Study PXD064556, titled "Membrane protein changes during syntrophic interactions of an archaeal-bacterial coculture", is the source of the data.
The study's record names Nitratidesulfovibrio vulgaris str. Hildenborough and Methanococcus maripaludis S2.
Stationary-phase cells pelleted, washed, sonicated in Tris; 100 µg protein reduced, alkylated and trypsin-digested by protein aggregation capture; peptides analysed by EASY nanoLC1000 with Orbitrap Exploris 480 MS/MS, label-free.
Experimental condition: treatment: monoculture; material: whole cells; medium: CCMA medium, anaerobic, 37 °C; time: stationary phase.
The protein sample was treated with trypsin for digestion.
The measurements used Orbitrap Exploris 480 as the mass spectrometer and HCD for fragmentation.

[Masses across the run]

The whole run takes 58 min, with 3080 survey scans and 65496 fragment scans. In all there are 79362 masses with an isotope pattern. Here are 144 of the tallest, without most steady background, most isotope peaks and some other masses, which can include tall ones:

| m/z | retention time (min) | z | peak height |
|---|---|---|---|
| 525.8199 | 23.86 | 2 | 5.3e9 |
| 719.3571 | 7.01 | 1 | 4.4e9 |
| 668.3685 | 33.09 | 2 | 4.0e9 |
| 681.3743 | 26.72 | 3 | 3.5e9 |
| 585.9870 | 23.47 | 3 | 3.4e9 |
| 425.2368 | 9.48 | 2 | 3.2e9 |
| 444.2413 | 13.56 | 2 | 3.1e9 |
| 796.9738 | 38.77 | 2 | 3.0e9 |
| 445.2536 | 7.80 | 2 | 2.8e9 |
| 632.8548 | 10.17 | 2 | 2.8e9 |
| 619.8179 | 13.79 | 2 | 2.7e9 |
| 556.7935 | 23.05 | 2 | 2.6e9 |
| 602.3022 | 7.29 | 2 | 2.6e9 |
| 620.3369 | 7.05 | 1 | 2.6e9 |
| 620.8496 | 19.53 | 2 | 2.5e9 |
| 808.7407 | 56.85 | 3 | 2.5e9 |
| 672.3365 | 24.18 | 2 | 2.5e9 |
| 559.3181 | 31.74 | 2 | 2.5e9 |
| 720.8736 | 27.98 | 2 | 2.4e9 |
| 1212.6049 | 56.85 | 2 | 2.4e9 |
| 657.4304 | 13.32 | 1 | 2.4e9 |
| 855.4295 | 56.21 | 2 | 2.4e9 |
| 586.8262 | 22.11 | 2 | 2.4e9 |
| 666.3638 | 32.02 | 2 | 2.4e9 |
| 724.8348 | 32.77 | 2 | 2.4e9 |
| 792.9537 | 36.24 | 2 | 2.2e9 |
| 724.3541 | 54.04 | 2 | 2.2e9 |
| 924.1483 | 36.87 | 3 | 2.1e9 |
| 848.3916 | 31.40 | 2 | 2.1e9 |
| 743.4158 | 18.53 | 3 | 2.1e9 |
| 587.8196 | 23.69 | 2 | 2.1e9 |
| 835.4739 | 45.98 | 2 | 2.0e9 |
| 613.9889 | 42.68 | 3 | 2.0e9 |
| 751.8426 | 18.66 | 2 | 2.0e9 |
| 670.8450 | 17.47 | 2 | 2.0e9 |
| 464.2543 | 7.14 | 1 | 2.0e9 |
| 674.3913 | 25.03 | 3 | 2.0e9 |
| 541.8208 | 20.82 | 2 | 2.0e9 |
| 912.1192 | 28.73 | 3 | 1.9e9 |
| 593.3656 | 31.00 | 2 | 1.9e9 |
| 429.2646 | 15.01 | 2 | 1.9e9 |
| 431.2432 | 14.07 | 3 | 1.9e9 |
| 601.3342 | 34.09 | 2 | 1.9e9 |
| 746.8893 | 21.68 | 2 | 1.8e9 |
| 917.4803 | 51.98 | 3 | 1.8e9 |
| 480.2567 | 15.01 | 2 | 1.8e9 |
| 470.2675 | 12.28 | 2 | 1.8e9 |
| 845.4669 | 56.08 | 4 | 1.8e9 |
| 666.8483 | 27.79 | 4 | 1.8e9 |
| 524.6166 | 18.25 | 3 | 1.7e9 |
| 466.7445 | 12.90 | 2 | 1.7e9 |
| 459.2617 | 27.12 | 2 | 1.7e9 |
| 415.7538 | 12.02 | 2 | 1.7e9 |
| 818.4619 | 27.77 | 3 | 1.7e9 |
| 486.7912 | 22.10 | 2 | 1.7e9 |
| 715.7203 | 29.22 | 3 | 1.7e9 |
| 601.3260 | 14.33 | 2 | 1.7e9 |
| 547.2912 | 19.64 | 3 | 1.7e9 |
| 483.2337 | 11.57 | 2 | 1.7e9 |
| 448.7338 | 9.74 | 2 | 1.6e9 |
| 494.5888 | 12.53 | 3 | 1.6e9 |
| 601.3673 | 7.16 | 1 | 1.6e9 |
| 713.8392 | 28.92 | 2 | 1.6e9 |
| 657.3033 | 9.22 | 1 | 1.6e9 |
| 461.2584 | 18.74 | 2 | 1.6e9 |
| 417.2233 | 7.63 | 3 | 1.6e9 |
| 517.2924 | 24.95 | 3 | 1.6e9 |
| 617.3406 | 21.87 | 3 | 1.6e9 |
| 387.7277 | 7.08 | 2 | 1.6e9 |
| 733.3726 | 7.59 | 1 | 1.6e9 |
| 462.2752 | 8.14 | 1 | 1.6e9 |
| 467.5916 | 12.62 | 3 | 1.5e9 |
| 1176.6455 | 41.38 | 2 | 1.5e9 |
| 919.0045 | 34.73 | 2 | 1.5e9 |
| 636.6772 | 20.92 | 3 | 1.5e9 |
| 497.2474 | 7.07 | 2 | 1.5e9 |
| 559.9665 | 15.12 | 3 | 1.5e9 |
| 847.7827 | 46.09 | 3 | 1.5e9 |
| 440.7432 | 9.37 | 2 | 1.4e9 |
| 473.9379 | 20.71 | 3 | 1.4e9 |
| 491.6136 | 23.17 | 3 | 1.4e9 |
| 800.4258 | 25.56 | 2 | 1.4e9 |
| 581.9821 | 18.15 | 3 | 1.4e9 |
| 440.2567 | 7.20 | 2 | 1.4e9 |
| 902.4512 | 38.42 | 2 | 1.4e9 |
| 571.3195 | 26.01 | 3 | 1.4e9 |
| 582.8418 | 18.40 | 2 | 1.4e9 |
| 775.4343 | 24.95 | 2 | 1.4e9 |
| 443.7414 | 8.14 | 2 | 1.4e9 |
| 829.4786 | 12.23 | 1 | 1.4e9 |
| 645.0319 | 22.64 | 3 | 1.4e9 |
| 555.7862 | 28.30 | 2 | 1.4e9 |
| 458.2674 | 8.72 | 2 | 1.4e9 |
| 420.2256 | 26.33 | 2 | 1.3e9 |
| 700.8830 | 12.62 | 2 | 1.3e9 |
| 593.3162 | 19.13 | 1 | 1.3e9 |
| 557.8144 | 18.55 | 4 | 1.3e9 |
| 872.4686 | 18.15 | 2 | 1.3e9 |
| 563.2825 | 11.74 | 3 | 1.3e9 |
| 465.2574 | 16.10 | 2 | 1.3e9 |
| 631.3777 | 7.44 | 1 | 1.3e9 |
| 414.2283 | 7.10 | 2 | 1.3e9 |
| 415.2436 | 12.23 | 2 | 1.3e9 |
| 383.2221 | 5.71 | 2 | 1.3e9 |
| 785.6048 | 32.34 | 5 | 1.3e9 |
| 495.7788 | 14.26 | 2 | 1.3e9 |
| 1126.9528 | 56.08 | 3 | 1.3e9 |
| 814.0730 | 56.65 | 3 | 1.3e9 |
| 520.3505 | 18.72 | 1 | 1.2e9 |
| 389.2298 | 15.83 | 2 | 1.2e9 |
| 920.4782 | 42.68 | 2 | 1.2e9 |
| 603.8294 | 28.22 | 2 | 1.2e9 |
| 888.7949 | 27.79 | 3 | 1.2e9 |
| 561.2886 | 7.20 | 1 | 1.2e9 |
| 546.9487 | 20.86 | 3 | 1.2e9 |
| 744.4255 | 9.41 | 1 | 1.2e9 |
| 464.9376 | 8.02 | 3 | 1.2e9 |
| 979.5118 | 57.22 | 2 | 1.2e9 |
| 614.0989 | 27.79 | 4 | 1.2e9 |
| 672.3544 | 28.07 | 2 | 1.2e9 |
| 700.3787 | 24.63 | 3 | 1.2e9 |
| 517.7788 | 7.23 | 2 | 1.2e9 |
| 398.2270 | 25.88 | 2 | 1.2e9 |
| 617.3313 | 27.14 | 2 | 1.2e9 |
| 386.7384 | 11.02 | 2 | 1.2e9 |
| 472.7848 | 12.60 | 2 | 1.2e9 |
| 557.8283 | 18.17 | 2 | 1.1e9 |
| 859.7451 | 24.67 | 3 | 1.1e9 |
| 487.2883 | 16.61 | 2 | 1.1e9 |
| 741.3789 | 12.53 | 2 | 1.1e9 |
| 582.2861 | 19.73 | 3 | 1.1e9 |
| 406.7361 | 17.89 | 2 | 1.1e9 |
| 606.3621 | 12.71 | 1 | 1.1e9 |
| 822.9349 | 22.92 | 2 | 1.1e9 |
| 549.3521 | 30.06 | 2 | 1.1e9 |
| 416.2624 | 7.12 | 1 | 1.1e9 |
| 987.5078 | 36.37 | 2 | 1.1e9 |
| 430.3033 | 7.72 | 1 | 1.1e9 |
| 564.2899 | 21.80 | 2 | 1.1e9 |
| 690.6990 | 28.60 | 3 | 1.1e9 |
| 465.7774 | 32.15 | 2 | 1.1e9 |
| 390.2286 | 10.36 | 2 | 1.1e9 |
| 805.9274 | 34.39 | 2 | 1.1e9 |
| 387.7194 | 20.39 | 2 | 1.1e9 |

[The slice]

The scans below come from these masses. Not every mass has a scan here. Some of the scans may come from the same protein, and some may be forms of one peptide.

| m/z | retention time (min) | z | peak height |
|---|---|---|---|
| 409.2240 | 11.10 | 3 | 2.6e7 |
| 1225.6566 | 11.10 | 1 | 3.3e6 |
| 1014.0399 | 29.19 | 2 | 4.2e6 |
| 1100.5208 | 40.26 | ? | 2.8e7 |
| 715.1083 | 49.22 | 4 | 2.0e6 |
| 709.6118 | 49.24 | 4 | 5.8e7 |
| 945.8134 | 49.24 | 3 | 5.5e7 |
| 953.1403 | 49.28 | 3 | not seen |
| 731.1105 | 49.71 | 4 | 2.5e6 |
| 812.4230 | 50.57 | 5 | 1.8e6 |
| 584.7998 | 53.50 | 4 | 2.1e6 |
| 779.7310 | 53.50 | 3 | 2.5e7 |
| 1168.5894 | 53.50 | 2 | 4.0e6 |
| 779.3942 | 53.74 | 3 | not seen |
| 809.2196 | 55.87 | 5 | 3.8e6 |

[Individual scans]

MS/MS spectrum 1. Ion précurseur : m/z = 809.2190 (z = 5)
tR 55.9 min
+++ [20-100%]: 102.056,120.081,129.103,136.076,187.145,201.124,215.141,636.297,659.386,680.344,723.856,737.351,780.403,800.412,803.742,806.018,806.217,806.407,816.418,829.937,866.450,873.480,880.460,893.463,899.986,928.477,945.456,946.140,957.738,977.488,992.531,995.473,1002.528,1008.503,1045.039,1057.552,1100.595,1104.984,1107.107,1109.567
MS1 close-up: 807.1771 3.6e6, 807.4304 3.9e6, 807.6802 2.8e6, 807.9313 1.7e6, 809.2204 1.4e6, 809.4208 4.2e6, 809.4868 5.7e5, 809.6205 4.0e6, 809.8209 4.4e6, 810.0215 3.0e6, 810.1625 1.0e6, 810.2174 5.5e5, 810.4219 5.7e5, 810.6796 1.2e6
Likeliest peptide: TINHAIENVSKMMENLKSEITVLSDELEDVGEGLKR, 0.90
Fragment matches: 659.386 y6, 873.480 y8, 1002.528 y9, 680.344 y12^2+, 723.856 y13^2+, 780.403 y14^2+, 829.937 y15^2+, 880.460 y16^2+, 1045.039 y19^2+, 215.141 b2, 893.463 b8, 992.531 b9, 977.488 b17^2+, 928.477 y17-NH3^2+, 187.145 a2, 201.124 internal TV, 102.056 immonium E

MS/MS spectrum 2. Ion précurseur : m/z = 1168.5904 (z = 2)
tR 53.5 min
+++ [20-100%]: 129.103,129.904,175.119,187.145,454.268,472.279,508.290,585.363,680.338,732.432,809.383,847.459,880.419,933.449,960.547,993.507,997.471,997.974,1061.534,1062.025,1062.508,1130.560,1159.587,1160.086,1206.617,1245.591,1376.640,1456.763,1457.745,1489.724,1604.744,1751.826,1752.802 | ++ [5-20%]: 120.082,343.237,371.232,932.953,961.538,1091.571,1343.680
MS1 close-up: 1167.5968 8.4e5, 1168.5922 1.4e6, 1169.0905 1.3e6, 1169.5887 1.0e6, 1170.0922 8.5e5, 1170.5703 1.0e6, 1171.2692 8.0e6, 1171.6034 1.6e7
Likeliest peptide: TLKEIFDIMDHLAEGDFSVR, 0.99
Fragment matches: 175.119 y1, 508.290 y4, 680.338 y6, 809.383 y7, 880.419 y8, 993.507 y9, 1130.560 y10, 1245.591 y11, 1376.640 y12, 1489.724 y13, 1604.744 y14, 1751.826 y15, 932.953 y16^2+, 997.471 y17^2+, 1061.534 y18^2+, 343.237 b3, 472.279 b4, 585.363 b5, 732.432 b6, 847.459 b7, 960.547 b8, 1091.571 b9, 1206.617 b10, 1343.680 b11, 1456.763 b12, 454.268 b4-H2O, 187.145 a2, 1159.587 prec-H2O^2+, 1160.086 prec-NH3^2+, 371.232 internal LKE, 120.082 immonium F, 933.449 y16^2+ isotope, 997.974 y17^2+ isotope

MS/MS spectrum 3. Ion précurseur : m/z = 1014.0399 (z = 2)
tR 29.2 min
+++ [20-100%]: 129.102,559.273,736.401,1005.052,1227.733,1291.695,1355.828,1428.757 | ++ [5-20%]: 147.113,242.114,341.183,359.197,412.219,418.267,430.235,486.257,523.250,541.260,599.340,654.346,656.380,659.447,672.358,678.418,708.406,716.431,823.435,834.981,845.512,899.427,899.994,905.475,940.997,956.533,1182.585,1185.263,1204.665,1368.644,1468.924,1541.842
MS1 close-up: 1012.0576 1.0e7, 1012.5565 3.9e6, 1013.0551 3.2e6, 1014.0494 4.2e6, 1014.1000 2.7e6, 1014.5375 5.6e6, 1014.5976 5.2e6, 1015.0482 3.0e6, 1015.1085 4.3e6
Likeliest peptide: DIKELHSMLDADKLSLAK, 0.90
Fragment matches: 147.113 y1, 418.267 y4, 659.447 y6, 845.512 y8, 1204.665 y11, 1291.695 y12, 1428.757 y13, 1541.842 y14, 899.994 y16^2+, 956.533 y17^2+, 486.257 b4, 599.340 b5, 736.401 b6, 823.435 b7, 1182.585 b10, 1368.644 b12, 905.475 b16^2+, 940.997 b17^2+, 129.102 y1-H2O, 708.406 a6, 1005.052 prec-H2O^2+
Looks chimeric with: ASTVAEIKPTTLVAAQSLVK (2+), giving 559.273 b6, 672.358 b7, 716.431 y7, 1227.733 y12, 1355.828 y13

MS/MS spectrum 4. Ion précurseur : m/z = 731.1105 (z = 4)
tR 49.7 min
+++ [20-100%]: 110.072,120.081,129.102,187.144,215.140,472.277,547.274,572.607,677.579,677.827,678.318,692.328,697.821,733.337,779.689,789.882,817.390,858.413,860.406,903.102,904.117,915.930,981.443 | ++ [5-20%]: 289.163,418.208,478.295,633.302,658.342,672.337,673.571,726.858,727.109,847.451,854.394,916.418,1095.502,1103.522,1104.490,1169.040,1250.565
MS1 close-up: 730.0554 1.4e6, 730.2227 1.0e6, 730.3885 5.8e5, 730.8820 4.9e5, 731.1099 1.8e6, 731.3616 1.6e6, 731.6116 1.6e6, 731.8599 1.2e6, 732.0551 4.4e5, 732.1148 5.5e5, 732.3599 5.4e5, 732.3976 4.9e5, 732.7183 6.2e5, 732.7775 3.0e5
Likeliest peptide: TLKEIFDIMDHLAEGDFSVRADENR, 0.99
Fragment matches: 289.163 y2, 418.208 y3, 547.274 y9^2+, 633.302 y11^2+, 697.821 y12^2+, 733.337 y13^2+, 789.882 y14^2+, 858.413 y15^2+, 572.607 y15^3+, 915.930 y16^2+, 981.443 y17^2+, 692.328 y18^3+, 1095.502 y19^2+, 1169.040 y20^2+, 779.689 y20^3+, 817.390 y21^3+, 860.406 y22^3+, 903.102 y23^3+, 677.579 y23^4+, 215.140 b2, 472.277 b4, 847.451 b7, 672.337 b11^2+, 187.144 a2, 726.858 prec-NH3^4+, 110.072 immonium H, 120.081 immonium F, 677.827 y23^4+ isotope, 727.109 prec-NH3^4+ isotope

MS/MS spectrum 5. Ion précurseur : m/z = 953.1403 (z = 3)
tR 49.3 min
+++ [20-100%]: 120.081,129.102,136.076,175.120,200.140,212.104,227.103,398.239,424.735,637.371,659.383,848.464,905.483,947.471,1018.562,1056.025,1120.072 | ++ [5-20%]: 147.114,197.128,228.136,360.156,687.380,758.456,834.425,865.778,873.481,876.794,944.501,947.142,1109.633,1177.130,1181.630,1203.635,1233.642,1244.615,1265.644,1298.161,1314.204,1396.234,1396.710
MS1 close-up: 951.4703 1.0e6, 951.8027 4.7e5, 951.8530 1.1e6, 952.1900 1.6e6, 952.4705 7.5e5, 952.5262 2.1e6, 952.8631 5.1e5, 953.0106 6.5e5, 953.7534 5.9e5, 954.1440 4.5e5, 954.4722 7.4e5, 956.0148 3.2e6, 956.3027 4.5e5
Likeliest peptide: MMENLKSEITVLSDELEDVGEGLKR with a sodium ion in place of a proton (+21.982 Da); the site is not settled, 0.40
Fragment matches: 175.120 y1, 659.383 y6, 758.456 y7, 873.481 y8, 1056.025 y19^2+, 1120.072 y20^2+, 1233.642 y22^2+, 1298.161 y23^2+, 865.778 y23^3+, 200.140 y3-NH3^2+, 947.142 prec-H2O^3+, 947.471 prec-NH3^3+

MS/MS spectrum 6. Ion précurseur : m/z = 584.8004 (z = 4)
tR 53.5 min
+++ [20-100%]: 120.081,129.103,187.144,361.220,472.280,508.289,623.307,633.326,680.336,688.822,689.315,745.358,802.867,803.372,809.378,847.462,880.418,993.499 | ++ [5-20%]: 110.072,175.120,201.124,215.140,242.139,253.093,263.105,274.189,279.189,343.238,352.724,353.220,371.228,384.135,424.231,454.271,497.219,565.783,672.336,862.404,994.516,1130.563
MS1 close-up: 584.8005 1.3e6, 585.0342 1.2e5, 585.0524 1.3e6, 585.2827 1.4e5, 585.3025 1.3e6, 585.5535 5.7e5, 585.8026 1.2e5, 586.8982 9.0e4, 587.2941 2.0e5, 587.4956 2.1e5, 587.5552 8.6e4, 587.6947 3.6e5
Same neutral mass as scan 2, in a different charge state and at about the same time. Recurring here: that scan's b7, y1, y4, y6, y7, y8, y9 and y10.
Likeliest peptide: TLKEIFDIMDHLAEGDFSVR, 0.99
Fragment matches: 175.120 y1, 274.189 y2, 361.220 y3, 508.289 y4, 623.307 y5, 680.336 y6, 809.378 y7, 880.418 y8, 993.499 y9, 1130.563 y10, 565.783 y10^2+, 688.822 y12^2+, 745.358 y13^2+, 802.867 y14^2+, 215.140 b2, 343.238 b3, 472.280 b4, 847.462 b7, 424.231 b7^2+, 672.336 b11^2+, 862.404 y8-H2O, 454.271 b4-H2O, 187.144 a2, 253.093 internal DH, 263.105 internal FD, 353.220 internal LKE-H2O, 371.228 internal LKE, 384.135 internal MDH, 497.219 internal IMDH, 110.072 immonium H, 120.081 immonium F, 803.372 y14^2+ isotope

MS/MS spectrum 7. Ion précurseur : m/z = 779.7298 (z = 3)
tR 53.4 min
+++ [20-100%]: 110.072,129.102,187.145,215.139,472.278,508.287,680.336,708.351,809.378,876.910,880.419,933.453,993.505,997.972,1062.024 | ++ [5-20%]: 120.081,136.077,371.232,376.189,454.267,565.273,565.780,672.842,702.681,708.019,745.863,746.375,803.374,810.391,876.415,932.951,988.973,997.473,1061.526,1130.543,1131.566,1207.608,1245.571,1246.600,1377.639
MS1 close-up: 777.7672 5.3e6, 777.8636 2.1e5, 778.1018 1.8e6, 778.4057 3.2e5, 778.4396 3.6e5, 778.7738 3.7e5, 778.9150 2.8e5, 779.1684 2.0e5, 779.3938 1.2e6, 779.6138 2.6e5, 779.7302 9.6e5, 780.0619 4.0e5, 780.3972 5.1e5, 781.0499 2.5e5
Likeliest peptide: TLKEIFDIMDHLAEGDFSVR selected as M+1, 0.99
Fragment matches: 508.287 y4, 680.336 y6, 809.378 y7, 880.419 y8, 993.505 y9, 1130.543 y10, 565.780 y10^2+, 1245.571 y11, 876.415 y15^2+, 932.951 y16^2+, 997.473 y17^2+, 1061.526 y18^2+, 708.019 y18^3+, 215.139 b2, 472.278 b4, 988.973 y17-NH3^2+, 454.267 b4-H2O, 187.145 a2, 371.232 internal LKE, 376.189 internal IFD, 110.072 immonium H, 120.081 immonium F, 708.351 y18^3+ isotope, 876.910 y15^2+ isotope, 933.453 y16^2+ isotope, 997.972 y17^2+ isotope, 1062.024 y18^2+ isotope

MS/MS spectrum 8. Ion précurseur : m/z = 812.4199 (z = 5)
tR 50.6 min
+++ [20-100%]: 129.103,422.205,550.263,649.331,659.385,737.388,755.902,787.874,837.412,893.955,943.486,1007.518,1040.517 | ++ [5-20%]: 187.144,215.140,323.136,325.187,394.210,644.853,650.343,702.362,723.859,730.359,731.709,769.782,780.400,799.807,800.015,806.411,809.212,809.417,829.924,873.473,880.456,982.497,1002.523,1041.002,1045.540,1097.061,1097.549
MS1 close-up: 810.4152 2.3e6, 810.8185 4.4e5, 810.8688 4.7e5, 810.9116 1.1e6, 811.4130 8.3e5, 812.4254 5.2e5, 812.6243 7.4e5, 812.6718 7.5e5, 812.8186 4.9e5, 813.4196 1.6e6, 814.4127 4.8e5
Likeliest peptide: TINHAIENVSKMM[Oxidation]ENLKSEITVLSDELEDVGEGLKR, 0.30; alternatively TINHAIENVSKM[Oxidation]MENLKSEITVLSDELEDVGEGLKR, 0.30
Localization is not certain.
Fragment matches (top candidate): 659.385 y6, 873.473 y8, 1002.523 y9, 723.859 y13^2+, 780.400 y14^2+, 829.924 y15^2+, 880.456 y16^2+, 215.140 b2, 187.144 a2

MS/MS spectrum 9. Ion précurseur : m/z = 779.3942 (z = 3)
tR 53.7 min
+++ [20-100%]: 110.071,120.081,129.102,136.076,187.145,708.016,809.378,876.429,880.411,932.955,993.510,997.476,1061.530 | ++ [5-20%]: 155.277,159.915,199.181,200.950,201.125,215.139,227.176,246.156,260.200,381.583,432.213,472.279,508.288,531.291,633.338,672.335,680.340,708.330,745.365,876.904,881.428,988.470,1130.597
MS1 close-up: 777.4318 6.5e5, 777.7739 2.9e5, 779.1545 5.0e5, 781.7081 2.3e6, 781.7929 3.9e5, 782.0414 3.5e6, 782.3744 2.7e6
Same neutral mass as scan 2, in a different charge state and at about the same time. Recurring here: that scan's y4, y6, y7, y8, y9, y16^2+, y17^2+ and y18^2+.
Likeliest peptide: TLKEIFDIMDHLAEGDFSVR, 0.99
Fragment matches: 508.288 y4, 680.340 y6, 809.378 y7, 880.411 y8, 993.510 y9, 745.365 y13^2+, 932.955 y16^2+, 997.476 y17^2+, 1061.530 y18^2+, 708.016 y18^3+, 215.139 b2, 472.279 b4, 672.335 b11^2+, 988.470 b17^2+, 187.145 a2, 110.071 immonium H, 120.081 immonium F

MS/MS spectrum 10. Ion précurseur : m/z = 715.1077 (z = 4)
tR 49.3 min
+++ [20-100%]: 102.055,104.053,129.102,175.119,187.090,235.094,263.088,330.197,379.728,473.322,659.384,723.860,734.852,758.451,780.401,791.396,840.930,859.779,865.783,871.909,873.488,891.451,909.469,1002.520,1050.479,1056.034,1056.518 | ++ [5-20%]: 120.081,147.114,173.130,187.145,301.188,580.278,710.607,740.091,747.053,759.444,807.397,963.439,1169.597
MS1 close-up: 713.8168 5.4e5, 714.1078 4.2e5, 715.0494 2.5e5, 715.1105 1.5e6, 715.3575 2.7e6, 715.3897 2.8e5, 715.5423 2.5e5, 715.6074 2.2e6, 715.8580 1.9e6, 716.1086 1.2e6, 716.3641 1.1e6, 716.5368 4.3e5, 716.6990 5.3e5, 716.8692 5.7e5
Against scan 1, this peptide measures about 1184.66 Da lighter. Recurring here: that scan's y6, y8 and y9.
Likeliest peptide: MMENLKSEITVLSDELEDVGEGLKR with a sodium ion in place of a proton (+21.982 Da) (unlocalised), 0.90
Fragment matches: 175.119 y1, 473.322 y4, 659.384 y6, 330.197 y6^2+, 758.451 y7, 379.728 y7^2+, 873.488 y8, 1002.520 y9, 734.852 y13^2+, 791.396 y14^2+, 840.930 y15^2+, 891.451 y16^2+, 1056.034 y19^2+, 747.053 y20^3+, 865.783 y23^3+, 909.469 y24^3+, 263.088 b2, 963.439 b8, 871.909 b15^2+, 1050.479 b18^2+, 580.278 b10-H2O^2+, 235.094 a2, 710.607 prec-H2O^4+, 102.055 immonium E, 104.053 immonium M

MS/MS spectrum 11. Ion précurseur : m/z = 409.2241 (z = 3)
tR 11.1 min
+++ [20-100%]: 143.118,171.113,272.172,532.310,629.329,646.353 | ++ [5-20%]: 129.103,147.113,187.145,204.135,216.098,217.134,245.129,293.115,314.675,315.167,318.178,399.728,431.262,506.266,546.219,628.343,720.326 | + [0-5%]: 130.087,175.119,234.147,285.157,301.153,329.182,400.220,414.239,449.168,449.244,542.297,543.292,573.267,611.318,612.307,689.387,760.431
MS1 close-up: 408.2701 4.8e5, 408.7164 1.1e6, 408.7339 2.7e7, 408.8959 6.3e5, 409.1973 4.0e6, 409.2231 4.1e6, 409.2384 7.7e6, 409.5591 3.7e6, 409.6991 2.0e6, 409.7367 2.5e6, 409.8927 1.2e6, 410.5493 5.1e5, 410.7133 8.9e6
Likeliest peptide: TINHAIENVSK, 0.90
Fragment matches: 147.113 y1, 234.147 y2, 689.387 y6, 760.431 y7, 449.244 y8^2+, 506.266 y9^2+, 329.182 b3, 129.103 y1-H2O, 130.087 y1-NH3, 187.145 a2

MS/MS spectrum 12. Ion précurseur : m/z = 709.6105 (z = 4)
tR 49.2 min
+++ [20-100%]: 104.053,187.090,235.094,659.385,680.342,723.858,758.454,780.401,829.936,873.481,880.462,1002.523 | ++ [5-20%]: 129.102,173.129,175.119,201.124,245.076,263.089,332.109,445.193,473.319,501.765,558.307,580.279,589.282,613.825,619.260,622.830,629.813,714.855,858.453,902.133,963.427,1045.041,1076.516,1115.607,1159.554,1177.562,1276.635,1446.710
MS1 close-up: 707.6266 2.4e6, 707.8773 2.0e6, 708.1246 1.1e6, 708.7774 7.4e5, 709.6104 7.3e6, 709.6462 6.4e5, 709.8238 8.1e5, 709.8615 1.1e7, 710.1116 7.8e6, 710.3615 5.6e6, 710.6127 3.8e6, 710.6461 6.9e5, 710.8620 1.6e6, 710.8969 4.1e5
Relative to scan 10, the neutral mass is about 21.99 Da lighter. Recurring here: that scan's b2, b8, y1, y4, y6, y7, y8 and y9. Moved by the same mass, divided by the ion's charge: scan 10's y13^2+ to 723.858, y14^2+ to 780.401, y15^2+ to 829.936, y16^2+ to 880.462, y19^2+ to 1045.041.
Likeliest peptide: MMENLKSEITVLSDELEDVGEGLKR, 0.99
Fragment matches: 175.119 y1, 473.319 y4, 659.385 y6, 758.454 y7, 873.481 y8, 1002.523 y9, 501.765 y9^2+, 1115.607 y10, 558.307 y10^2+, 622.830 y11^2+, 680.342 y12^2+, 1446.710 y13, 723.858 y13^2+, 780.401 y14^2+, 829.936 y15^2+, 880.462 y16^2+, 1045.041 y19^2+, 858.453 y23^3+, 902.133 y24^3+, 263.089 b2, 619.260 b5, 963.427 b8, 1076.516 b9, 1177.562 b10, 589.282 b10^2+, 1276.635 b11, 613.825 y11-H2O^2+, 714.855 y13-H2O^2+, 245.076 b2-H2O, 1159.554 b10-H2O, 580.279 b10-H2O^2+, 629.813 b11-H2O^2+, 235.094 a2, 173.129 internal TV-CO, 201.124 internal TV, 332.109 internal SDE, 445.193 internal LSDE, 104.053 immonium M

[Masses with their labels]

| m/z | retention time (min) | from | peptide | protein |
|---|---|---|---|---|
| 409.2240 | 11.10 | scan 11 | TINHAIENVSK | Methyl-accepting chemotaxis protein (Q6M058) |
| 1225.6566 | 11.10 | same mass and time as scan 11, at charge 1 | TINHAIENVSK | Methyl-accepting chemotaxis protein (Q6M058) |
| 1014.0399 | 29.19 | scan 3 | DIKELHSMLDADKLSLAK | Methyl-accepting chemotaxis protein (Q6M058) |
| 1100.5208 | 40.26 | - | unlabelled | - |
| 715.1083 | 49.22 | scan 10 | MMENLKSEITVLSDELEDVGEGLKR with a sodium ion in place of a proton (+21.982 Da); the site is not settled | Methyl-accepting chemotaxis protein (Q6M058) |
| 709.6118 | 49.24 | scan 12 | MMENLKSEITVLSDELEDVGEGLKR | Methyl-accepting chemotaxis protein (Q6M058) |
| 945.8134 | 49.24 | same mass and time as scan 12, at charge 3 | MMENLKSEITVLSDELEDVGEGLKR | Methyl-accepting chemotaxis protein (Q6M058) |
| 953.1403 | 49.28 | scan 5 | MMENLKSEITVLSDELEDVGEGLKR + a sodium ion in place of a proton (+21.982 Da) (site open) (only a guess) | Methyl-accepting chemotaxis protein (Q6M058), if the peptide is right |
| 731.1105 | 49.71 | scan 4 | TLKEIFDIMDHLAEGDFSVRADENR | Methyl-accepting chemotaxis protein (Q6M058) |
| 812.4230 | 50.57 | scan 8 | TINHAIENVSKMM[Oxidation]ENLKSEITVLSDELEDVGEGLKR (only a guess) | Methyl-accepting chemotaxis protein (Q6M058), if the peptide is right |
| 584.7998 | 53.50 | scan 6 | TLKEIFDIMDHLAEGDFSVR | Methyl-accepting chemotaxis protein (Q6M058) |
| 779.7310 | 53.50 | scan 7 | TLKEIFDIMDHLAEGDFSVR selected as M+1 | Methyl-accepting chemotaxis protein (Q6M058) |
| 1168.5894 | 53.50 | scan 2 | TLKEIFDIMDHLAEGDFSVR | Methyl-accepting chemotaxis protein (Q6M058) |
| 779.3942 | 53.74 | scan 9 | TLKEIFDIMDHLAEGDFSVR | Methyl-accepting chemotaxis protein (Q6M058) |
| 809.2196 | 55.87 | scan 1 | TINHAIENVSKMMENLKSEITVLSDELEDVGEGLKR | Methyl-accepting chemotaxis protein (Q6M058) |

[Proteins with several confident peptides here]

- Scans 1, 2, 3, 4, 6, 7, 9, 10, 11 and 12: 6 peptides of Methyl-accepting chemotaxis protein (MMP0413, Q6M058). These scans cover residues 362-404 and 412-447 of its 731 residues. Scans 5 and 8 may belong here too.